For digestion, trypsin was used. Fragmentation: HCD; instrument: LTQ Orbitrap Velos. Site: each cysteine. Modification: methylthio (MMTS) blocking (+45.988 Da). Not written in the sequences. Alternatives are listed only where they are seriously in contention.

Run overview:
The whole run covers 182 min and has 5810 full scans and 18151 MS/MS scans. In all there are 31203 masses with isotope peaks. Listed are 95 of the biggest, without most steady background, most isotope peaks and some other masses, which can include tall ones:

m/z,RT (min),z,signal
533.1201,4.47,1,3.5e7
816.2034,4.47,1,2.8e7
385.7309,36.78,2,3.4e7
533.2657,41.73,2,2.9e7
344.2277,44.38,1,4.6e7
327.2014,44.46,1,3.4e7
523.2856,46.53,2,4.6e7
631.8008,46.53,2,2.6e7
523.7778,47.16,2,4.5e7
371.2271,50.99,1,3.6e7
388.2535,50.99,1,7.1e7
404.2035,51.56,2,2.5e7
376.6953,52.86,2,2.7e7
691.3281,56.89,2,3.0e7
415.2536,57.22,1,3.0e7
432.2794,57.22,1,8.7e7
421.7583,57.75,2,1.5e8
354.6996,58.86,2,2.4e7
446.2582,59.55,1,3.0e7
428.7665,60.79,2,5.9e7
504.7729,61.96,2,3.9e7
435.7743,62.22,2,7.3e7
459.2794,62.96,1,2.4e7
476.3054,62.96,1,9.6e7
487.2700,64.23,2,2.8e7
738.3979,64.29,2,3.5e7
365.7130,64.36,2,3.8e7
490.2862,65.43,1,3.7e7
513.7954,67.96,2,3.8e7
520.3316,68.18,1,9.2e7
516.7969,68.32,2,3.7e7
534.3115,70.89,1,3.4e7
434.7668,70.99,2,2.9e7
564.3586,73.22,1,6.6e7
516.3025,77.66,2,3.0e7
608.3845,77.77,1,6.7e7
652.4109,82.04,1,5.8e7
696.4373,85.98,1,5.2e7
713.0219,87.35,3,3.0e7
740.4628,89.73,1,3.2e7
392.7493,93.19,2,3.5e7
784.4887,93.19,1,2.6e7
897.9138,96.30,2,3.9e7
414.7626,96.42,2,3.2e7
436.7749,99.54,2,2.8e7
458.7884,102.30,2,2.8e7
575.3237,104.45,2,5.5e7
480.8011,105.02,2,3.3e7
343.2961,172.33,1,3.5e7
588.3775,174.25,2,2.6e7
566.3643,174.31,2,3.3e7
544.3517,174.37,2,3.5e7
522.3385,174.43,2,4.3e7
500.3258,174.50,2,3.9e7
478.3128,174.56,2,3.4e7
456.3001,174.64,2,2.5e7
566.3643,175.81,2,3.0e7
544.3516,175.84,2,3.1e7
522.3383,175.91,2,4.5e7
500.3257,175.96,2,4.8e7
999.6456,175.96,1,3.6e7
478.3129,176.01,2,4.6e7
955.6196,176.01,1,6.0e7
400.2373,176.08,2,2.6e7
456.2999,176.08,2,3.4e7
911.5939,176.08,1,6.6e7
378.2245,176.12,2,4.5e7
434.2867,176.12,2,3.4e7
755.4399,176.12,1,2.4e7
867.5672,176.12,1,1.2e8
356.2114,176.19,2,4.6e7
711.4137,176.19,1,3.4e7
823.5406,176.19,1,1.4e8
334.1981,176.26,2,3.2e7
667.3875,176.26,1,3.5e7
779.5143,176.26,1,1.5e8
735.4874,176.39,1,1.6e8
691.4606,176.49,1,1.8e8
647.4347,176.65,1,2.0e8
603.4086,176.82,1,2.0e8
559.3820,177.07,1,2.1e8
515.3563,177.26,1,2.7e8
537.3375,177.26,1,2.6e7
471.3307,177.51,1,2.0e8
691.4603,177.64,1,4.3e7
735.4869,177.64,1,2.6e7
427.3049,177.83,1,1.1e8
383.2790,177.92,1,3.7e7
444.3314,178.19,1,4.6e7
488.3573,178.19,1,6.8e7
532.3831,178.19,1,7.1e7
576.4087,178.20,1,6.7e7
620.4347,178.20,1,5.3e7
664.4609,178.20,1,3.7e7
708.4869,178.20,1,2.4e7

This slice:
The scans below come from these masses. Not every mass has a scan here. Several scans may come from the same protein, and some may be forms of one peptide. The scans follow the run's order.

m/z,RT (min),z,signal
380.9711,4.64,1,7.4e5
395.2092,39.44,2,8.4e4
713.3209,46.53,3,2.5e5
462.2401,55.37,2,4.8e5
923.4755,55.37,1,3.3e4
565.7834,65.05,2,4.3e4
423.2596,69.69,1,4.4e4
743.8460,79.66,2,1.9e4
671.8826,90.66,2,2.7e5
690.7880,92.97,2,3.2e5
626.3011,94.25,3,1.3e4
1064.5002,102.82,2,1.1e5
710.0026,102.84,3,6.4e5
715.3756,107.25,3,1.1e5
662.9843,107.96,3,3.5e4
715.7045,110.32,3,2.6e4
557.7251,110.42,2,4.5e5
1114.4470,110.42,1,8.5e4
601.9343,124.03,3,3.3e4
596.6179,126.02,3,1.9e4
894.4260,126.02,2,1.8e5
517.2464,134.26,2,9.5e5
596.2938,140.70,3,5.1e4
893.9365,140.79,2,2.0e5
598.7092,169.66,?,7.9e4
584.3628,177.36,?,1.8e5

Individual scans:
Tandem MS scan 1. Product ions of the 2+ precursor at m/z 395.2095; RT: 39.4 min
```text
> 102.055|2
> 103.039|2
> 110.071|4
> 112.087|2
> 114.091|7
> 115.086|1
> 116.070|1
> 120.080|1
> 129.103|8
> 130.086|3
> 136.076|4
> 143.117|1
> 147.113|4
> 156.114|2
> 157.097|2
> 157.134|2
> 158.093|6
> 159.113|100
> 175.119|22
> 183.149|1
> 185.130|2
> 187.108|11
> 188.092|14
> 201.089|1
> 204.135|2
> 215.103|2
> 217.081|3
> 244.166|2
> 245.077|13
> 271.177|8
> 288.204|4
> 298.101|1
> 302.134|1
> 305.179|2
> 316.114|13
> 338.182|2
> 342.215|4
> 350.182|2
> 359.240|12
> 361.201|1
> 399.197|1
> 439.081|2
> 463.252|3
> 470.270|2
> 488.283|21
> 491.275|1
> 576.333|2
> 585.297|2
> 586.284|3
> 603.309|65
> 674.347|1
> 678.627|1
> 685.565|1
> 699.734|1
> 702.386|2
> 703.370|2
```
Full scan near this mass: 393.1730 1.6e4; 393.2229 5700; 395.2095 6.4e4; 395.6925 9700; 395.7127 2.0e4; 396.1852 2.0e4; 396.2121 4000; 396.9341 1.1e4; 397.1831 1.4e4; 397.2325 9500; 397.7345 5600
Top candidate: SVDEALR
Estimated confidence: 99%
Assignments:
ion	m/z
a2	159.113
y5	603.309
y1	175.119
y4	488.283
DE internal	245.077
DEA internal	316.114
y3	359.240
b2	187.108
y2-NH3	271.177
y1-NH3	158.093
y2	288.204
y3-NH3	342.215
DE-CO internal	217.081
y5-NH3	586.284
AL internal	185.130
y5-H2O	585.297
y4-H2O	470.270
immonium R-NH3	112.087
VD internal	215.103
immonium E	102.055
AL-CO internal	157.134
EA internal	201.089
DEA-H2O internal	298.101
b3	302.134

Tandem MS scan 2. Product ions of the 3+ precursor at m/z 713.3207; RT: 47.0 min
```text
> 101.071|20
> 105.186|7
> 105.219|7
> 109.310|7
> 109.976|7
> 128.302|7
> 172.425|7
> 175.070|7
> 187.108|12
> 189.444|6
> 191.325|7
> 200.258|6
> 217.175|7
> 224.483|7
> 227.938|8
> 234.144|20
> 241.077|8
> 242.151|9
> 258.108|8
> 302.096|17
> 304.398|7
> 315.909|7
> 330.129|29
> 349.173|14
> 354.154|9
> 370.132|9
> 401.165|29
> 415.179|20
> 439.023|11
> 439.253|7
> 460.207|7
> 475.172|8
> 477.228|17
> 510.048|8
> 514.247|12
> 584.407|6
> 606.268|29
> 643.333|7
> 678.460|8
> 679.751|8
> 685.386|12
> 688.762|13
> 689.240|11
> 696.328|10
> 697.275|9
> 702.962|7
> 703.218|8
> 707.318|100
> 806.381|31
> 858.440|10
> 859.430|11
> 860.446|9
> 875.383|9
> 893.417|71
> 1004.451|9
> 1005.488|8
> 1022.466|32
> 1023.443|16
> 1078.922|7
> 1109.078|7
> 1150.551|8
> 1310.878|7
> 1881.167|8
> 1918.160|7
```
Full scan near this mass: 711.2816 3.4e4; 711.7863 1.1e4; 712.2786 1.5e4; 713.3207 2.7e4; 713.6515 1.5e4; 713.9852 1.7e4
Top candidate: VDN[Deamidated]ALQSGNSQESVTEQDSK at M+1
Estimated confidence: 60%
Competing matches: VDN[Deamidated]ALQSGN[Deamidated]SQESVTEQDSK, 20%
Assignments (top candidate):
ion	m/z
y6	707.318
y8	893.417
y9	1022.466
y7	806.381
b3	330.129
b4	401.165
y5	606.268
y2	234.144
immonium Q	101.071
DN[Deamidated]AL internal	415.179
y4	477.228
DN[Deamidated]A internal	302.096
y3	349.173
b5	514.247
a2	187.108
y9-H2O	1004.451
LQ internal	242.151
QE internal	258.108
y4-NH3	460.207

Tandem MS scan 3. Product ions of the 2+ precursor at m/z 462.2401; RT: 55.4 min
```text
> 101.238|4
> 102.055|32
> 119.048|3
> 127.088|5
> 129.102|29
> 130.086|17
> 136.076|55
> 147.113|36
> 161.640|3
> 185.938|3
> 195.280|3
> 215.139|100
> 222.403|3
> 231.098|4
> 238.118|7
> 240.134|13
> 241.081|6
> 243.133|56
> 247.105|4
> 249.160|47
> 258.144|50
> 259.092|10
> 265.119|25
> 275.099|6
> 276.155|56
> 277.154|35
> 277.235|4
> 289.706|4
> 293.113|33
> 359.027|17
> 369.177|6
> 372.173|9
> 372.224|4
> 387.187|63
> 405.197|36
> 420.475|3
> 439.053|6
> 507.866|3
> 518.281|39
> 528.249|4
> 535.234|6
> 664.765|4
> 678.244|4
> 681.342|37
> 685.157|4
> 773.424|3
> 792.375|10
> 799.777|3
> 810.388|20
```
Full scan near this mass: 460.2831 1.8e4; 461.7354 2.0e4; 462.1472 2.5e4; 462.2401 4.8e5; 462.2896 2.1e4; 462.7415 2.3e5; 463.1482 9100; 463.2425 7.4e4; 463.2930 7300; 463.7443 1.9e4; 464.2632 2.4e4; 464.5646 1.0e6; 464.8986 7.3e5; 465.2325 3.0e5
Top candidate: LEYLEEK
Estimated confidence: 99%
Protein: Glutathione S-transferase class-mu 26 kDa isozyme (P08515, Schistosoma japonicum)
Assignments:
ion	m/z
a2	215.139
y3-H2O	387.187
y2	276.155
b2	243.133
immonium Y	136.076
y2-H2O	258.144
YL-CO internal	249.160
y4	518.281
y5	681.342
y1	147.113
y3	405.197
YL internal	277.154
EY internal	293.113
immonium E	102.055
y1-H2O	129.102
EY-CO internal	265.119
y6	810.388
y1-NH3	130.086
EE internal	259.092
y6-H2O	792.375
LEE internal	372.173
EE-H2O internal	241.081
EE-CO internal	231.098

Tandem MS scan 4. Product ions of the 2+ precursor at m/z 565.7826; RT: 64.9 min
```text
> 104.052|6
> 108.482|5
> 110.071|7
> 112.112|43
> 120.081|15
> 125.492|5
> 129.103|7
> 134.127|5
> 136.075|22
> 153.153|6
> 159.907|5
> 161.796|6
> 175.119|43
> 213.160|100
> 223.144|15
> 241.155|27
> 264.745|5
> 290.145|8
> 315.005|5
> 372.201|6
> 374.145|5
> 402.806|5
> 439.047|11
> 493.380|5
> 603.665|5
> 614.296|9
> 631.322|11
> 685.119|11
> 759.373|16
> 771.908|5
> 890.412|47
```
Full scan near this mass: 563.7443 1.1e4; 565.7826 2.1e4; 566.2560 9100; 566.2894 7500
Top candidate: [Delta:H(2)C(2)]-ITMQNLNDR
Estimated confidence: 80%
Competing matches: [Delta:H(2)C(2)]-LTMQNLNDR, 10%
The sequence fits with Ile and with Leu.
Assignments (top candidate):
ion	m/z
a2	213.160
y7	890.412
y1	175.119
a1	112.112
b2	241.155
y6	759.373
b2-H2O	223.144
y5	631.322
b5	614.296
y2	290.145
immonium M	104.052
b3	372.201

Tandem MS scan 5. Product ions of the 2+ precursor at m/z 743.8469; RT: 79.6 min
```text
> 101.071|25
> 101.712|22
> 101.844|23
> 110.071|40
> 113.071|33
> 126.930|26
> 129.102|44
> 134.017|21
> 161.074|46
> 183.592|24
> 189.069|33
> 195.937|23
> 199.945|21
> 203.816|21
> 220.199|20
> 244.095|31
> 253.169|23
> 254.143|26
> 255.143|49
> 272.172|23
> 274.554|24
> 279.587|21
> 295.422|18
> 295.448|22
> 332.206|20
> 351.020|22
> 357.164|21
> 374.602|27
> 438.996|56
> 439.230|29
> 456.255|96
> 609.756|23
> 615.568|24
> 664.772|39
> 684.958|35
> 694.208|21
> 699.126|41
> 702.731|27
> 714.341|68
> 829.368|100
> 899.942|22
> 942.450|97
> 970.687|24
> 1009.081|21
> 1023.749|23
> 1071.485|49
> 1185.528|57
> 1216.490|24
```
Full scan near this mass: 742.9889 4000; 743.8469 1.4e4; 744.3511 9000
Top candidate: GMLNELDEEPSPR
Estimated confidence: 99%
Assignments:
ion	m/z
y7	829.368
y8	942.450
y4	456.255
y6	714.341
y10	1185.528
y9	1071.485
y2-NH3	255.143
a2	161.074
b2	189.069
y4-NH3	439.230
y2	272.172

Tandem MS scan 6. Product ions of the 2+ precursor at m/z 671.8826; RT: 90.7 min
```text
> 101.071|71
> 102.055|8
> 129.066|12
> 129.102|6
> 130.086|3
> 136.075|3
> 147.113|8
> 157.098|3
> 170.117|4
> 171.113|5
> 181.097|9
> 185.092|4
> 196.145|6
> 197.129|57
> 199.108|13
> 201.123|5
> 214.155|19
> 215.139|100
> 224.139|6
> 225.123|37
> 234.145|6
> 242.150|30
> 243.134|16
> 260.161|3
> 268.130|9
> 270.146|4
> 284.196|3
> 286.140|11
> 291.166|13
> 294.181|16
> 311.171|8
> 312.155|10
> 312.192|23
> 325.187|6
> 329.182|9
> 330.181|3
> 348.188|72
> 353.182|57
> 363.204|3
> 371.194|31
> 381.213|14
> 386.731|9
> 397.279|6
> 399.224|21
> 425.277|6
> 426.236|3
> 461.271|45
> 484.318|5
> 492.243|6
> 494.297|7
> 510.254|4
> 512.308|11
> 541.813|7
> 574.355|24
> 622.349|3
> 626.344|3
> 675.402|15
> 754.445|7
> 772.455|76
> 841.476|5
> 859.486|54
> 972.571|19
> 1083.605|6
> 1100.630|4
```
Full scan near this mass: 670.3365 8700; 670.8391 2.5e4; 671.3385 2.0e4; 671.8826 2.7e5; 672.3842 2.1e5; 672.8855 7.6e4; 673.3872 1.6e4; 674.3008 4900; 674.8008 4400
Top candidate: EIQLSPTLIGGSK
Estimated confidence: 99%
Assignments:
ion	m/z
a2	215.139
y8	772.455
y4	348.188
immonium Q	101.071
b3-H2O	353.182
y9	859.486
y5	461.271
b2-H2O	225.123
b3	371.194
IQ internal	242.150
y6	574.355
PTL internal	312.192
LSPT internal	399.224
y10	972.571
IQ-CO internal	214.155
PTL-H2O internal	294.181
b2	243.134
y7	675.402
PT internal	199.108
y3	291.166
SPT internal	286.140
QLS internal	329.182
PT-H2O internal	181.097
y8++	386.731
SPT-H2O internal	268.130
a1	102.055
y1	147.113
QLS-H2O internal	311.171
y11-H2O++	541.813
y8-H2O	754.445
y2	234.145
y1-H2O	129.102
y11-NH3	1083.605
PTLI internal	425.277
IG internal	171.113
y9-H2O	841.476
LS internal	201.123
y11	1100.630
SP internal	185.092
y4-H2O	330.181
QLSP internal	426.236
y1-NH3	130.086
SP-CO internal	157.098
LIG internal	284.196

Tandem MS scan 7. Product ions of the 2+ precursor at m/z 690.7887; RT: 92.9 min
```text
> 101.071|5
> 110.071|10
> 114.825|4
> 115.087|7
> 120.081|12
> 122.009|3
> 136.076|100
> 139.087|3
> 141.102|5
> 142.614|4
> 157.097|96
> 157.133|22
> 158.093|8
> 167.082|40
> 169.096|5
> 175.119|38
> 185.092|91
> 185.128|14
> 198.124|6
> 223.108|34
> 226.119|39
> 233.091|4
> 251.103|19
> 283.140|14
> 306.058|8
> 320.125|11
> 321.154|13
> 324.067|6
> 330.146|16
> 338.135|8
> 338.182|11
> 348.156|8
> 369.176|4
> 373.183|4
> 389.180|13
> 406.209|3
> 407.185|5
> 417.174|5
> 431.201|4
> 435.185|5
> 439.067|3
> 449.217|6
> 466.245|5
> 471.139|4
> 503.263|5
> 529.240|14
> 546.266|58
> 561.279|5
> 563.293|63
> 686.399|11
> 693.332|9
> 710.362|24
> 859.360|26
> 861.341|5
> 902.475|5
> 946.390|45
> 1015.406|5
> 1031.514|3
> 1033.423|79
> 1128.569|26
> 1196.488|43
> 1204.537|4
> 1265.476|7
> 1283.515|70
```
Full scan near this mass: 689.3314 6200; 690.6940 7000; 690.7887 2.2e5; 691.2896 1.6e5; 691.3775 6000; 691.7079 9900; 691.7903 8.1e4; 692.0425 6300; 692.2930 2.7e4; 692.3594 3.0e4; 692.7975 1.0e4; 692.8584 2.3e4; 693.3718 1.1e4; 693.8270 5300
Top candidate: PSYSSCFPQYR
Estimated confidence: 99%
Assignments:
ion	m/z
immonium Y	136.076
a2	157.097
b2	185.092
y8	1033.423
y10	1283.515
y4	563.293
y4-NH3	546.266
y7	946.390
y9	1196.488
b2-H2O	167.082
PQ internal	226.119
y1	175.119
SY-CO internal	223.108
y6	859.360
y5	710.362
SY internal	251.103
b3-H2O	330.146
PQY internal	389.180
y2-NH3	321.154
immonium F	120.081
y2	338.182
SYS-H2O internal	320.125
y5-NH3	693.332
b3	348.156
y1-NH3	158.093
SYS internal	338.135
SSC-H2O internal	306.058
SSC internal	324.067
PQ-CO internal	198.124
y3-NH3	449.217
immonium Q	101.071
y3	466.245
y8-H2O	1015.406
b4-H2O	417.174
b4	435.185
SY-H2O internal	233.091
SSCF internal	471.139

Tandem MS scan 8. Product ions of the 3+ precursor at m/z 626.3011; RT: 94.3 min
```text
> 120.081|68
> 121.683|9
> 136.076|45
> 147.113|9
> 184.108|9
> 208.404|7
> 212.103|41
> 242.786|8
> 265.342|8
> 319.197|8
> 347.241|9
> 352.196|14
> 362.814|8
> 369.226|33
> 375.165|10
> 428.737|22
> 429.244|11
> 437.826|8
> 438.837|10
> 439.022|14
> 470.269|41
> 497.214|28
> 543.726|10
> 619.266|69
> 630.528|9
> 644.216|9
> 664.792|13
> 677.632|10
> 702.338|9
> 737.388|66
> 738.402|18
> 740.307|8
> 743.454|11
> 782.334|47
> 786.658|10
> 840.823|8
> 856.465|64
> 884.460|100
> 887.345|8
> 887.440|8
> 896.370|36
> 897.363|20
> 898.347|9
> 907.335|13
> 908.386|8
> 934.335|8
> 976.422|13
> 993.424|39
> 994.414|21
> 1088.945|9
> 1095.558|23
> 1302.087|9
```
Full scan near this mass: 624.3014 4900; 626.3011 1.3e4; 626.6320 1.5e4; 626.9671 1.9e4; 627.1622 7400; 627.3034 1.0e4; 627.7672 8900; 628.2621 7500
Top candidate: PLRPSEGFPNYCTPPR
Estimated confidence: 90%
Assignments:
ion	m/z
b8	884.460
y5	619.266
immonium F	120.081
b7	737.388
a8	856.465
y6	782.334
immonium Y	136.076
PN internal	212.103
y4	470.269
y8	993.424
y7	896.370
y3	369.226
y8++	497.214
b10	1095.558
y3-NH3	352.196
PNY internal	375.165
PN-CO internal	184.108

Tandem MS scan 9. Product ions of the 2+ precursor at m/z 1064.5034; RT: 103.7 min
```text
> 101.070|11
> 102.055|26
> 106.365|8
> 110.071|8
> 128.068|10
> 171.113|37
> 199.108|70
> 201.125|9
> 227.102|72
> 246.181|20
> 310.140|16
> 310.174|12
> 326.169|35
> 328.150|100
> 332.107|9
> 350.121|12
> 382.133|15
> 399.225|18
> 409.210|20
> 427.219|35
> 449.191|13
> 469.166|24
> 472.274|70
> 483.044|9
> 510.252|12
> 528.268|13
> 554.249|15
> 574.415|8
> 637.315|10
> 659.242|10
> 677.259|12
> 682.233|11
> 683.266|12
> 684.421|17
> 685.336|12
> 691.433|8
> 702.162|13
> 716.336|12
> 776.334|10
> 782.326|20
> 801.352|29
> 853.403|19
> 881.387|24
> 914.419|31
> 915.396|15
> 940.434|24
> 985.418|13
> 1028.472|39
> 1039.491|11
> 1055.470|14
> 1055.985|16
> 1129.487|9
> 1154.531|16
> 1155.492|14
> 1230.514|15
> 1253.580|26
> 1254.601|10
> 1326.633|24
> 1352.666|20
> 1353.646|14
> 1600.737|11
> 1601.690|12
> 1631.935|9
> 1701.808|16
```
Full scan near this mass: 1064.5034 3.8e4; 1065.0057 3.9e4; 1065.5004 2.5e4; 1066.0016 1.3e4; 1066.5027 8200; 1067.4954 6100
Top candidate: TPEVTCVVVDVSHEDPEVK
Estimated confidence: 99%
Assignments:
ion	m/z
b3	328.150
PE internal	227.102
b2	199.108
y4	472.274
a2	171.113
b4	427.219
PEV internal	326.169
immonium E	102.055
y11	1253.580
SHED internal	469.166
y8	940.434
b4-H2O	409.210
y2	246.181
y12	1352.666
y7	853.403
a4	399.225
y10	1154.531
b3-H2O	310.140
y15	1701.808
prec-NH3++	1055.985
HED internal	382.133
VTCV internal	449.191
b5	528.268
b6	677.259
b5-H2O	510.252
VTC internal	350.121
y6	716.336
y14	1600.737
y9	1039.491
b6-H2O	659.242
b7	776.334
VT internal	201.125
VTC-H2O internal	332.107
immonium H	110.071

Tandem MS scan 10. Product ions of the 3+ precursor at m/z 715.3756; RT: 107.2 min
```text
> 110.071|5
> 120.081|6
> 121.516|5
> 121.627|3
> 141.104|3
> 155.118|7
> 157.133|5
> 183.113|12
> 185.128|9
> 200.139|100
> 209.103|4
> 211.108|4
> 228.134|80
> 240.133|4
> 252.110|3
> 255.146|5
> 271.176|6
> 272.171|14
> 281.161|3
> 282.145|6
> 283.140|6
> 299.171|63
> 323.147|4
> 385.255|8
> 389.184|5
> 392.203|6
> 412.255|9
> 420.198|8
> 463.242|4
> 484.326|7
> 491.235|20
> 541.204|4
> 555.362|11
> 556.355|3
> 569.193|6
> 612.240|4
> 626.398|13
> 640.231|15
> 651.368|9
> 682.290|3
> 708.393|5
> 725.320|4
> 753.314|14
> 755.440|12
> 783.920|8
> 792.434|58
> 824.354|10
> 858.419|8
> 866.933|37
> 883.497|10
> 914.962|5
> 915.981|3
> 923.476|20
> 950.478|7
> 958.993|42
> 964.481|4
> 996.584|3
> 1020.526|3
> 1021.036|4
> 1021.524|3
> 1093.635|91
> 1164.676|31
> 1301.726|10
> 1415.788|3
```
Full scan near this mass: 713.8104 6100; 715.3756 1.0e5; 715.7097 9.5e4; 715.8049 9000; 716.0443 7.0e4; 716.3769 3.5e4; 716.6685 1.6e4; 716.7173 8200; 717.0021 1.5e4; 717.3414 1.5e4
Top candidate: NLALCPANHAPLQEAAVIPR
Estimated confidence: 99%
Assignments:
ion	m/z
a2	200.139
y10	1093.635
b2	228.134
b3	299.171
y15++	792.434
y18++	958.993
y16++	866.933
y11	1164.676
y17++	923.476
PANHA internal	491.235
y2	272.171
y6	626.398
y7	755.440
y5	555.362
y8	883.497
y12	1301.726
b4	412.255
y12++	651.368
LA internal	185.128
y16-NH3++	858.419
y3	385.255
y15-NH3++	783.920
PANH internal	420.198
y18-NH3++	950.478
y4	484.326
PAN internal	283.140
b3-NH3	282.145
a3	271.176
y13++	708.393
y17-NH3++	914.962
immonium H	110.071
LA-CO internal	157.133
y2-NH3	255.146
ANH internal	323.147
HA internal	209.103
b2-NH3	211.108
y9	996.584
NH internal	252.110
b3-H2O	281.161

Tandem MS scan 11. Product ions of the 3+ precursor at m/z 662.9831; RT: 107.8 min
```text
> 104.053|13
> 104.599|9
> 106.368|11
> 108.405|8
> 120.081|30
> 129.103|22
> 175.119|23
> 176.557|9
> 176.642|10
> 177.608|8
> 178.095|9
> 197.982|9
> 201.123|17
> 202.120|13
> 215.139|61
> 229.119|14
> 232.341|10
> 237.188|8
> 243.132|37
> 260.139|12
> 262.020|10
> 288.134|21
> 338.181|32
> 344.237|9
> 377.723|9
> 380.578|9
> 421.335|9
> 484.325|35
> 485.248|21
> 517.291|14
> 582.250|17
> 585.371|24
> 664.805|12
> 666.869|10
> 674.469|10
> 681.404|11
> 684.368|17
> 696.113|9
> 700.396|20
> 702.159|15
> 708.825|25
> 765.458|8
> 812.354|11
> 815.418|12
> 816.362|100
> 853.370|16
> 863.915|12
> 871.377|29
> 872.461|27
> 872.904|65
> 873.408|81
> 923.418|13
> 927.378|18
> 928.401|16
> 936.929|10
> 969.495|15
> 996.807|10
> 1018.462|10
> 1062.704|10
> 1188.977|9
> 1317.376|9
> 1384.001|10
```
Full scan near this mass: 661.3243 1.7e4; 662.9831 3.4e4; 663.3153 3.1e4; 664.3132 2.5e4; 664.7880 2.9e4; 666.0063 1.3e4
Top candidate: ELLSQYDFPGDDTPIVR plus a sodium ion in place of a proton (+21.982 Da), site not determined
Estimated confidence: 90%
Assignments:
ion	m/z
y14++	816.362
y15++ isotope	873.408
y15++	872.904
a2	215.139
b2	243.132
y4	484.325
immonium F	120.081
b7	871.377
y8	872.461
y12++	708.825
y5	585.371
y1	175.119
y9++	485.248
y6	700.396
LS internal	201.123
b7-H2O	853.370
y9	969.495
y15-H2O++	863.915
y7	815.418
b8	1018.462

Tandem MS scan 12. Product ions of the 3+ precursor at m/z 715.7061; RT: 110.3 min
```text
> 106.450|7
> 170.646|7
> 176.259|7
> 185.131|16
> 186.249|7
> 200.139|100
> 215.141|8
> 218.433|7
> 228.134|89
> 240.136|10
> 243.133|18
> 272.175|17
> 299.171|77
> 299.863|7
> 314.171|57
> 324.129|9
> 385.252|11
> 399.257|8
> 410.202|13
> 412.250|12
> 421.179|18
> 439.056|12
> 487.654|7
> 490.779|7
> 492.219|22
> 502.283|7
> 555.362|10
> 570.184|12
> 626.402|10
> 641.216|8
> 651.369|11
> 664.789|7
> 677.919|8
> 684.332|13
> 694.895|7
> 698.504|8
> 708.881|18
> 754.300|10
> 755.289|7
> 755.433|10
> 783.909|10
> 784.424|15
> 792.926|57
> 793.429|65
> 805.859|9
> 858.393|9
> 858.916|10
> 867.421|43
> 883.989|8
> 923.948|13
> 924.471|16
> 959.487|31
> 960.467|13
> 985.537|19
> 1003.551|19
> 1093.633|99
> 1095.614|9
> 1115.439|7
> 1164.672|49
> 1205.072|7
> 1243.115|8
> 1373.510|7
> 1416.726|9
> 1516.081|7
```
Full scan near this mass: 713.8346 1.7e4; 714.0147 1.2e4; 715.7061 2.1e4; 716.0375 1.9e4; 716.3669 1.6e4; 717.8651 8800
Against scan 10, this peptide measures about 0.99 Da heavier. The peaks in common include scan 10's y2, y3, y5, y6, y7, y10, y11 and y12++. Moved by the same mass, divided by the ion's charge: that scan's y13++ to 708.881, y15++ to 792.926, y16++ to 867.421, y18++ to 959.487.
Top candidate: NLALCPAN[Deamidated]HAPLQEAAVIPR
Estimated confidence: 98%
Assignments:
ion	m/z
a2	200.139
y10	1093.633
b2	228.134
b3	299.171
y15++ isotope	793.429
y15++	792.926
y11	1164.672
y16++	867.421
y18++	959.487
PAN[Deamidated]HA internal	492.219
y13++	708.881
PAN[Deamidated]H internal	421.179
y2	272.175
y15-NH3++	784.424
b4	412.250
y12++	651.369
y3	385.252
y7	755.433
y6	626.402
y16-NH3++	858.916
y5	555.362
AN[Deamidated]H internal	324.129

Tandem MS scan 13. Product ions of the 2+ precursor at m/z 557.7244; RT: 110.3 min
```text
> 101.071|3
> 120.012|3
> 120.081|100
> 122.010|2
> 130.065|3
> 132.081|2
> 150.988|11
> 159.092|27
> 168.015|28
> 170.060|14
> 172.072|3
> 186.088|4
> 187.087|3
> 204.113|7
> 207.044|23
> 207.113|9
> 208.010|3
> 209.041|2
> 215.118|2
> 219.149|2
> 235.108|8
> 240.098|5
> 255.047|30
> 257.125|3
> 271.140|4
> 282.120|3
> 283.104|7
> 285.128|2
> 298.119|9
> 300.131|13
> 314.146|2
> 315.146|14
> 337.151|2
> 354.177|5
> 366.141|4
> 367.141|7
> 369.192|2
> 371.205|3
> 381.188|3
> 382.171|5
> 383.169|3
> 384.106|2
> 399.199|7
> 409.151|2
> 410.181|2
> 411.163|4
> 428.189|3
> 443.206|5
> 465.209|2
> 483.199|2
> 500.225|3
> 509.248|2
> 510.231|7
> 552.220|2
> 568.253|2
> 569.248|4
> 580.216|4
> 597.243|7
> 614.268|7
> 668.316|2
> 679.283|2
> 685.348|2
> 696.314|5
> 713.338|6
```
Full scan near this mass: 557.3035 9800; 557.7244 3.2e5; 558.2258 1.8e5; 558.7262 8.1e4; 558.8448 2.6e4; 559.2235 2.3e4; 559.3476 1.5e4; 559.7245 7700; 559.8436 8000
Top candidate: WQQGNVFSC
Estimated confidence: 99%
Assignments:
ion	m/z
immonium F	120.081
y2	255.047
y1	168.015
immonium W	159.092
b2	315.146
QGN internal	300.131
b2-NH3	298.119
FS-CO internal	207.113
FS internal	235.108
b5	614.268
b5-NH3	597.243
QGNV internal	399.199
b6	713.338
b6-NH3	696.314
b3	443.206
QG internal	186.088
GNV internal	271.140
GN internal	172.072
immonium Q	101.071
QQ internal	257.125
b4	500.225
QQGN internal	428.189
y3-H2O	384.106
QQG internal	314.146
b4-NH3	483.199

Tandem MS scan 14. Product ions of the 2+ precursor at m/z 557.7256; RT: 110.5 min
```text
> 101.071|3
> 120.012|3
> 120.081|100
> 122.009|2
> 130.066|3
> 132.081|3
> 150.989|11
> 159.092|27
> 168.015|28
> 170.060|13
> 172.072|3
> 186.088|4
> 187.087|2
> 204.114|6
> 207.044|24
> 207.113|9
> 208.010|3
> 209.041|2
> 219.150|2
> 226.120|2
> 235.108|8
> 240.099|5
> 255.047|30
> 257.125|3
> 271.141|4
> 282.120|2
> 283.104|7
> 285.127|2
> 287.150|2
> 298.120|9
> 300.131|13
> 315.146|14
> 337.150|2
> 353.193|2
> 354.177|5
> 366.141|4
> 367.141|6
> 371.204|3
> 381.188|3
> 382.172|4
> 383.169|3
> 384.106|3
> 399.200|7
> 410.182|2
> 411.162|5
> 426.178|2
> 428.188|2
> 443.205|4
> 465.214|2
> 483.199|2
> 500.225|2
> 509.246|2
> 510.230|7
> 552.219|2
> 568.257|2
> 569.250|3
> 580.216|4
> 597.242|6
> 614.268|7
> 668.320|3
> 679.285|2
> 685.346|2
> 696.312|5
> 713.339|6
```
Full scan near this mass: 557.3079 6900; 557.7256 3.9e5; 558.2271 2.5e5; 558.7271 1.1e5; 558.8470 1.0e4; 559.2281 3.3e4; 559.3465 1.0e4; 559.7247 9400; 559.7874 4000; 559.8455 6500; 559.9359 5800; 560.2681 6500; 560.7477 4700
The same precursor as scan 13 and at about the same time. Shared peaks include that scan's b2, b3, b4, b5, b6, y1 and y2.
Top candidate: WQQGNVFSC
Estimated confidence: 99%
Assignments:
ion	m/z
immonium F	120.081
y2	255.047
y1	168.015
immonium W	159.092
b2	315.146
QGN internal	300.131
FS-CO internal	207.113
b2-NH3	298.120
FS internal	235.108
b5	614.268
QGNV internal	399.200
b5-NH3	597.242
b6	713.339
b6-NH3	696.312
b3	443.205
GNV internal	271.141
QG internal	186.088
immonium Q	101.071
GN internal	172.072
QQ internal	257.125
y3-H2O	384.106
b4	500.225
b3-NH3	426.178
QQGN internal	428.188
a2	287.150
a6	685.346
b4-NH3	483.199

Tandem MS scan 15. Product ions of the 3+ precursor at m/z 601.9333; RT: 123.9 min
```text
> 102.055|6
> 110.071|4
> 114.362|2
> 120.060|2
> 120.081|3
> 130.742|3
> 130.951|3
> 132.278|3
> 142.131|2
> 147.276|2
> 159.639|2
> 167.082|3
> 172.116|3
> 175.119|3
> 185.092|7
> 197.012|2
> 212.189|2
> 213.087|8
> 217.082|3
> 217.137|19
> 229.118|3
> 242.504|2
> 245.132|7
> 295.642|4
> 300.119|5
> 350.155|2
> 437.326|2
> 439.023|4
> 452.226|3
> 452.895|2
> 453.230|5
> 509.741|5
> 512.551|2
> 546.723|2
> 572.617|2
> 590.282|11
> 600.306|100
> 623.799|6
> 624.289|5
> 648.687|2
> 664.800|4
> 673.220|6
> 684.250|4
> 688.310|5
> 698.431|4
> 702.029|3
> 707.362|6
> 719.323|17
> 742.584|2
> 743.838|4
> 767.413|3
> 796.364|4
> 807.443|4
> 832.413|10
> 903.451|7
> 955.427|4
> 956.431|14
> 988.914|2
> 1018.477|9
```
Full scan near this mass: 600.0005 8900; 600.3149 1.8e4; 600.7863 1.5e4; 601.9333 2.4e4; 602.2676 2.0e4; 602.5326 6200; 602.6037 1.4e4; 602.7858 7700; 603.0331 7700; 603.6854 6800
Top candidate: [Delta:H(2)C(2)]-EGSEEDLDALEHMFR
Estimated confidence: 85%
Assignments:
ion	m/z
y5	719.323
y4	590.282
y6	832.413
y8	1018.477
b2	213.087
y7	903.451
a2	185.092
immonium E	102.055
b6	673.220
y10++	623.799
y8++	509.741
y11++	688.310
y3	453.230
b3	300.119
y13++	796.364
y12-H2O++	743.838
y4++	295.642
immonium H	110.071
y1	175.119
y7++	452.226
immonium F	120.081

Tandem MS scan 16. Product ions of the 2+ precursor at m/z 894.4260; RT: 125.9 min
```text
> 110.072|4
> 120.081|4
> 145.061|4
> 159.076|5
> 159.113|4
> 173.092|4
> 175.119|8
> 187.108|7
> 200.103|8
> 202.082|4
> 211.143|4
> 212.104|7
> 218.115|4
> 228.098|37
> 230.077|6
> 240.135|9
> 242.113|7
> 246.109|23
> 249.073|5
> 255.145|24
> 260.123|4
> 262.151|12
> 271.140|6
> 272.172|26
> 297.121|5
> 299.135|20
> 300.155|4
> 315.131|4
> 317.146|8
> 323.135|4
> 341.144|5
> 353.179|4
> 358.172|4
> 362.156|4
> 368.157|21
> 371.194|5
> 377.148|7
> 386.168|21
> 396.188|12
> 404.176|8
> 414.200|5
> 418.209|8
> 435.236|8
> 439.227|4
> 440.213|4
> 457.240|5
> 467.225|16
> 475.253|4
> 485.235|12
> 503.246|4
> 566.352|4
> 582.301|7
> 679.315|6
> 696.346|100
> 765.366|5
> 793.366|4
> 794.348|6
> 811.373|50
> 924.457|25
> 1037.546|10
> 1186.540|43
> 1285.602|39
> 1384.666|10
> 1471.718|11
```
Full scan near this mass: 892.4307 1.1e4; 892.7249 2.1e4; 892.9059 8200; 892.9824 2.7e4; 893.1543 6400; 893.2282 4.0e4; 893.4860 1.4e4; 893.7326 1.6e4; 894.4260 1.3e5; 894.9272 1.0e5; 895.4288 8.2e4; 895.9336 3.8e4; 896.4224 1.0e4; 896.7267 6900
Top candidate: SGTASVVCLLN[Deamidated]NFYPR
Estimated confidence: 99%
Assignments:
ion	m/z
y5	696.346
y6	811.373
y9	1186.540
y10	1285.602
b3-H2O	228.098
y2	272.172
y7	924.457
y2-NH3	255.145
b3	246.109
b5-H2O	386.168
b4-H2O	299.135
b6-H2O	485.235
y12	1471.718
y8	1037.546
y11	1384.666
y1	175.119
b4	317.146
y3	435.236
y3-NH3	418.209
b5	404.176
TAS-H2O internal	242.113
y4	582.301
SV internal	187.108
N[Deamidated]NF internal	377.148
N[Deamidated]N internal	230.077
y5-NH3	679.315
y6-NH3	794.348
GT internal	159.076
VC internal	249.073
a3	218.115
SV-CO internal	159.113
immonium F	120.081
b2	145.061
N[Deamidated]N-CO internal	202.082
VCL internal	362.156
TA internal	173.092
TAS internal	260.123
a6	475.253
b6	503.246

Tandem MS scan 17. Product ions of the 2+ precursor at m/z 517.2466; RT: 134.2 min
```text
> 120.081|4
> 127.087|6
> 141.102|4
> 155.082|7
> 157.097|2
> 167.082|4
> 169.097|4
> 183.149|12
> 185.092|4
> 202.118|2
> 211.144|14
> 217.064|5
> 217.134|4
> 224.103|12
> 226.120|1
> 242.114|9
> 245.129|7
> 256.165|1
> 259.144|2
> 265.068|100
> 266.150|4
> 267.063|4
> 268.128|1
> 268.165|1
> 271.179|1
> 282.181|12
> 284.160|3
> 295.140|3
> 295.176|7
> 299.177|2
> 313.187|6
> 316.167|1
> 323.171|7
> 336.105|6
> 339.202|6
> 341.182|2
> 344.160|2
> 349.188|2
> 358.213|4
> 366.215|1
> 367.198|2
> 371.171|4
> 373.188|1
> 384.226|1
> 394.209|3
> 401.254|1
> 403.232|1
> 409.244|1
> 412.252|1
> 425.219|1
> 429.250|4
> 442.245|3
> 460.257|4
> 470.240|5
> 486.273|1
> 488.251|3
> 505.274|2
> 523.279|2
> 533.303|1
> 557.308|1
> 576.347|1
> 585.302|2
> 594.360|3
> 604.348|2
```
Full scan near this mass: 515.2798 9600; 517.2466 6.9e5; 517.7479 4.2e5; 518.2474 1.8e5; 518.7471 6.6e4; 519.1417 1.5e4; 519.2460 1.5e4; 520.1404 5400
Top candidate: GPSVFPLAPC
Estimated confidence: 99%
Assignments:
ion	m/z
y2	265.068
PL internal	211.144
PLA internal	282.181
PL-CO internal	183.149
b3-H2O	224.103
b3	242.114
b2	155.082
FP internal	245.129
b4-H2O	323.171
a2	127.087
y3	336.105
a4	313.187
b5-H2O	470.240
immonium F	120.081
PS internal	185.092
PSV-H2O internal	266.150
PS-H2O internal	167.082
AP-CO internal	141.102
FP-CO internal	217.134
a5	460.257
FPLA internal	429.250
AP internal	169.097
FPL internal	358.213
PSV internal	284.160
b5	488.251
b4	341.182
PS-CO internal	157.097
b6	585.302
a6	557.308

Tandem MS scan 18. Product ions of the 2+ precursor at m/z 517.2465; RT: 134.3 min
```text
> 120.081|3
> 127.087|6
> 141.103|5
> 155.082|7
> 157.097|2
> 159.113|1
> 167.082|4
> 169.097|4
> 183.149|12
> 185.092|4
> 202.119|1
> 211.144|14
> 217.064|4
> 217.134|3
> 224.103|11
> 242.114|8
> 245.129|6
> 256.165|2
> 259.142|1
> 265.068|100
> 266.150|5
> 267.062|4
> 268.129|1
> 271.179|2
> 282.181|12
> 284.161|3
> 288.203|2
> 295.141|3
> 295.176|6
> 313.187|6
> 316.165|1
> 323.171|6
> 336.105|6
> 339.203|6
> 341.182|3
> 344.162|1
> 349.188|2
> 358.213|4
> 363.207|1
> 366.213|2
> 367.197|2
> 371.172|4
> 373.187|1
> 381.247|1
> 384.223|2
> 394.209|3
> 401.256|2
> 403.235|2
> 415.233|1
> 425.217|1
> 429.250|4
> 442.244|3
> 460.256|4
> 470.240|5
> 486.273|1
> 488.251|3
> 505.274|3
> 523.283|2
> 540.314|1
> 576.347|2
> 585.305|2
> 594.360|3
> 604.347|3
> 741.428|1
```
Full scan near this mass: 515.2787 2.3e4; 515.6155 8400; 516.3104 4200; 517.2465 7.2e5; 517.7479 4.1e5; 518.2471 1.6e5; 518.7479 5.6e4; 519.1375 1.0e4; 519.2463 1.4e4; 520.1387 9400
Same precursor as scan 17 and at about the same time. Recurring here: scan 17's b2, b3, b4, b5, b6, y2 and y3.
Top candidate: GPSVFPLAPC
Estimated confidence: 99%
Assignments:
ion	m/z
y2	265.068
PL internal	211.144
PL-CO internal	183.149
PLA internal	282.181
b3-H2O	224.103
b3	242.114
b2	155.082
b4-H2O	323.171
a2	127.087
FP internal	245.129
a4	313.187
y3	336.105
b5-H2O	470.240
PSV-H2O internal	266.150
AP-CO internal	141.103
PS internal	185.092
AP internal	169.097
FPLA internal	429.250
a5	460.256
FPL internal	358.213
PS-H2O internal	167.082
b5	488.251
immonium F	120.081
PSV internal	284.161
FP-CO internal	217.134
b4	341.182
b6	585.305
PS-CO internal	157.097

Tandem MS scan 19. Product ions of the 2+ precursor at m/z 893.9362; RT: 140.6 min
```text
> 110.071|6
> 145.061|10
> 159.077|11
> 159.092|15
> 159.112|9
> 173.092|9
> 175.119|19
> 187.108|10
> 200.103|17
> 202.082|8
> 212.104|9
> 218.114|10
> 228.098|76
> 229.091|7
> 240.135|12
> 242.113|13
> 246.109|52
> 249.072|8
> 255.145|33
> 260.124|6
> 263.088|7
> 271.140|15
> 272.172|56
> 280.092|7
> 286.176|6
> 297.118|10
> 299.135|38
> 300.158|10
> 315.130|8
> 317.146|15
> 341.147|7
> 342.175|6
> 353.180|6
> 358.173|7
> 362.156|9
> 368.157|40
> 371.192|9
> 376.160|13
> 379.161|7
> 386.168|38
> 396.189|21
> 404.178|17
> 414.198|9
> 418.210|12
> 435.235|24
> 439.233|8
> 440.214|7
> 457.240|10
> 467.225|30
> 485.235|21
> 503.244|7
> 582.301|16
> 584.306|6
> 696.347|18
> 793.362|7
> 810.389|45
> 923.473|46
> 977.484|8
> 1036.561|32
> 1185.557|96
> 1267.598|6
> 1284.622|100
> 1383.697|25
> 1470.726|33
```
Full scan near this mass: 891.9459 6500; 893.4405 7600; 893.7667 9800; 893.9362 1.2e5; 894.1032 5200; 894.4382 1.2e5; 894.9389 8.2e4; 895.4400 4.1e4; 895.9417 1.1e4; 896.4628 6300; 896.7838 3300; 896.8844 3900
Compared with scan 16, the neutral mass is about 0.98 Da lighter. The peaks in common include that scan's b4, b5, b6, y1, y2, y3, y4 and y5. Shifted by that mass: scan 16's y6 to 810.389, y7 to 923.473, y8 to 1036.561, y9 to 1185.557, y10 to 1284.622.
Top candidate: SGTASVVCLLNNFYPR
Estimated confidence: 99%
Assignments:
ion	m/z
y10	1284.622
y9	1185.557
b3-H2O	228.098
y2	272.172
b3	246.109
y7	923.473
y6	810.389
b4-H2O	299.135
b5-H2O	386.168
y12	1470.726
y2-NH3	255.145
y8	1036.561
y11	1383.697
y3	435.235
b6-H2O	485.235
y1	175.119
y5	696.347
b5	404.178
y4	582.301
b4	317.146
NNF internal	376.160
TAS-H2O internal	242.113
y3-NH3	418.210
GT internal	159.077
SV internal	187.108
b2	145.061
a3	218.114
VCL internal	362.156
SV-CO internal	159.112
TA internal	173.092
b10	977.484
VC internal	249.072
y6-NH3	793.362
CL internal	263.088
b6	503.244
y10-NH3	1267.598
TAS internal	260.124
b7-H2O	584.306
SVV internal	286.176
LNN internal	342.175

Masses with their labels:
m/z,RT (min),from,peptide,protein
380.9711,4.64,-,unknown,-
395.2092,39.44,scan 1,SVDEALR,-
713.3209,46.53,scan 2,VDN[Deamidated]ALQSGNSQESVTEQDSK at M+1 (uncertain),-
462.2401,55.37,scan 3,LEYLEEK,Glutathione S-transferase class-mu 26 kDa isozyme (P08515)
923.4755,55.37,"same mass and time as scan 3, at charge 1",LEYLEEK,Glutathione S-transferase class-mu 26 kDa isozyme (P08515)
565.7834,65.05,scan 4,[Delta:H(2)C(2)]-ITMQNLNDR (I or L uncertain),-
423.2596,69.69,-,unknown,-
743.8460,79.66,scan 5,GMLNELDEEPSPR,-
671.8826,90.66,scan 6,EIQLSPTLIGGSK,-
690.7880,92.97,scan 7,PSYSSCFPQYR,-
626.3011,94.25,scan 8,PLRPSEGFPNYCTPPR,-
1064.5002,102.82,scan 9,TPEVTCVVVDVSHEDPEVK,-
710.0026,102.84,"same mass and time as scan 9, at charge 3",TPEVTCVVVDVSHEDPEVK,-
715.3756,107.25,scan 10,NLALCPANHAPLQEAAVIPR,-
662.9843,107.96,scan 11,ELLSQYDFPGDDTPIVR + a sodium ion in place of a proton (+21.982 Da) (site open),-
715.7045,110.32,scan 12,NLALCPAN[Deamidated]HAPLQEAAVIPR,-
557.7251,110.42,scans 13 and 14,WQQGNVFSC,-
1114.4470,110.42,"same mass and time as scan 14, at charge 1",WQQGNVFSC,-
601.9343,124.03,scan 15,[Delta:H(2)C(2)]-EGSEEDLDALEHMFR,-
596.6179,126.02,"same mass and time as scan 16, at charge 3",SGTASVVCLLN[Deamidated]NFYPR,-
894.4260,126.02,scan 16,SGTASVVCLLN[Deamidated]NFYPR,-
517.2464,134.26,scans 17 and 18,GPSVFPLAPC,-
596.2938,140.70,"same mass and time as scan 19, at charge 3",SGTASVVCLLNNFYPR,-
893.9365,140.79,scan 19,SGTASVVCLLNNFYPR,-
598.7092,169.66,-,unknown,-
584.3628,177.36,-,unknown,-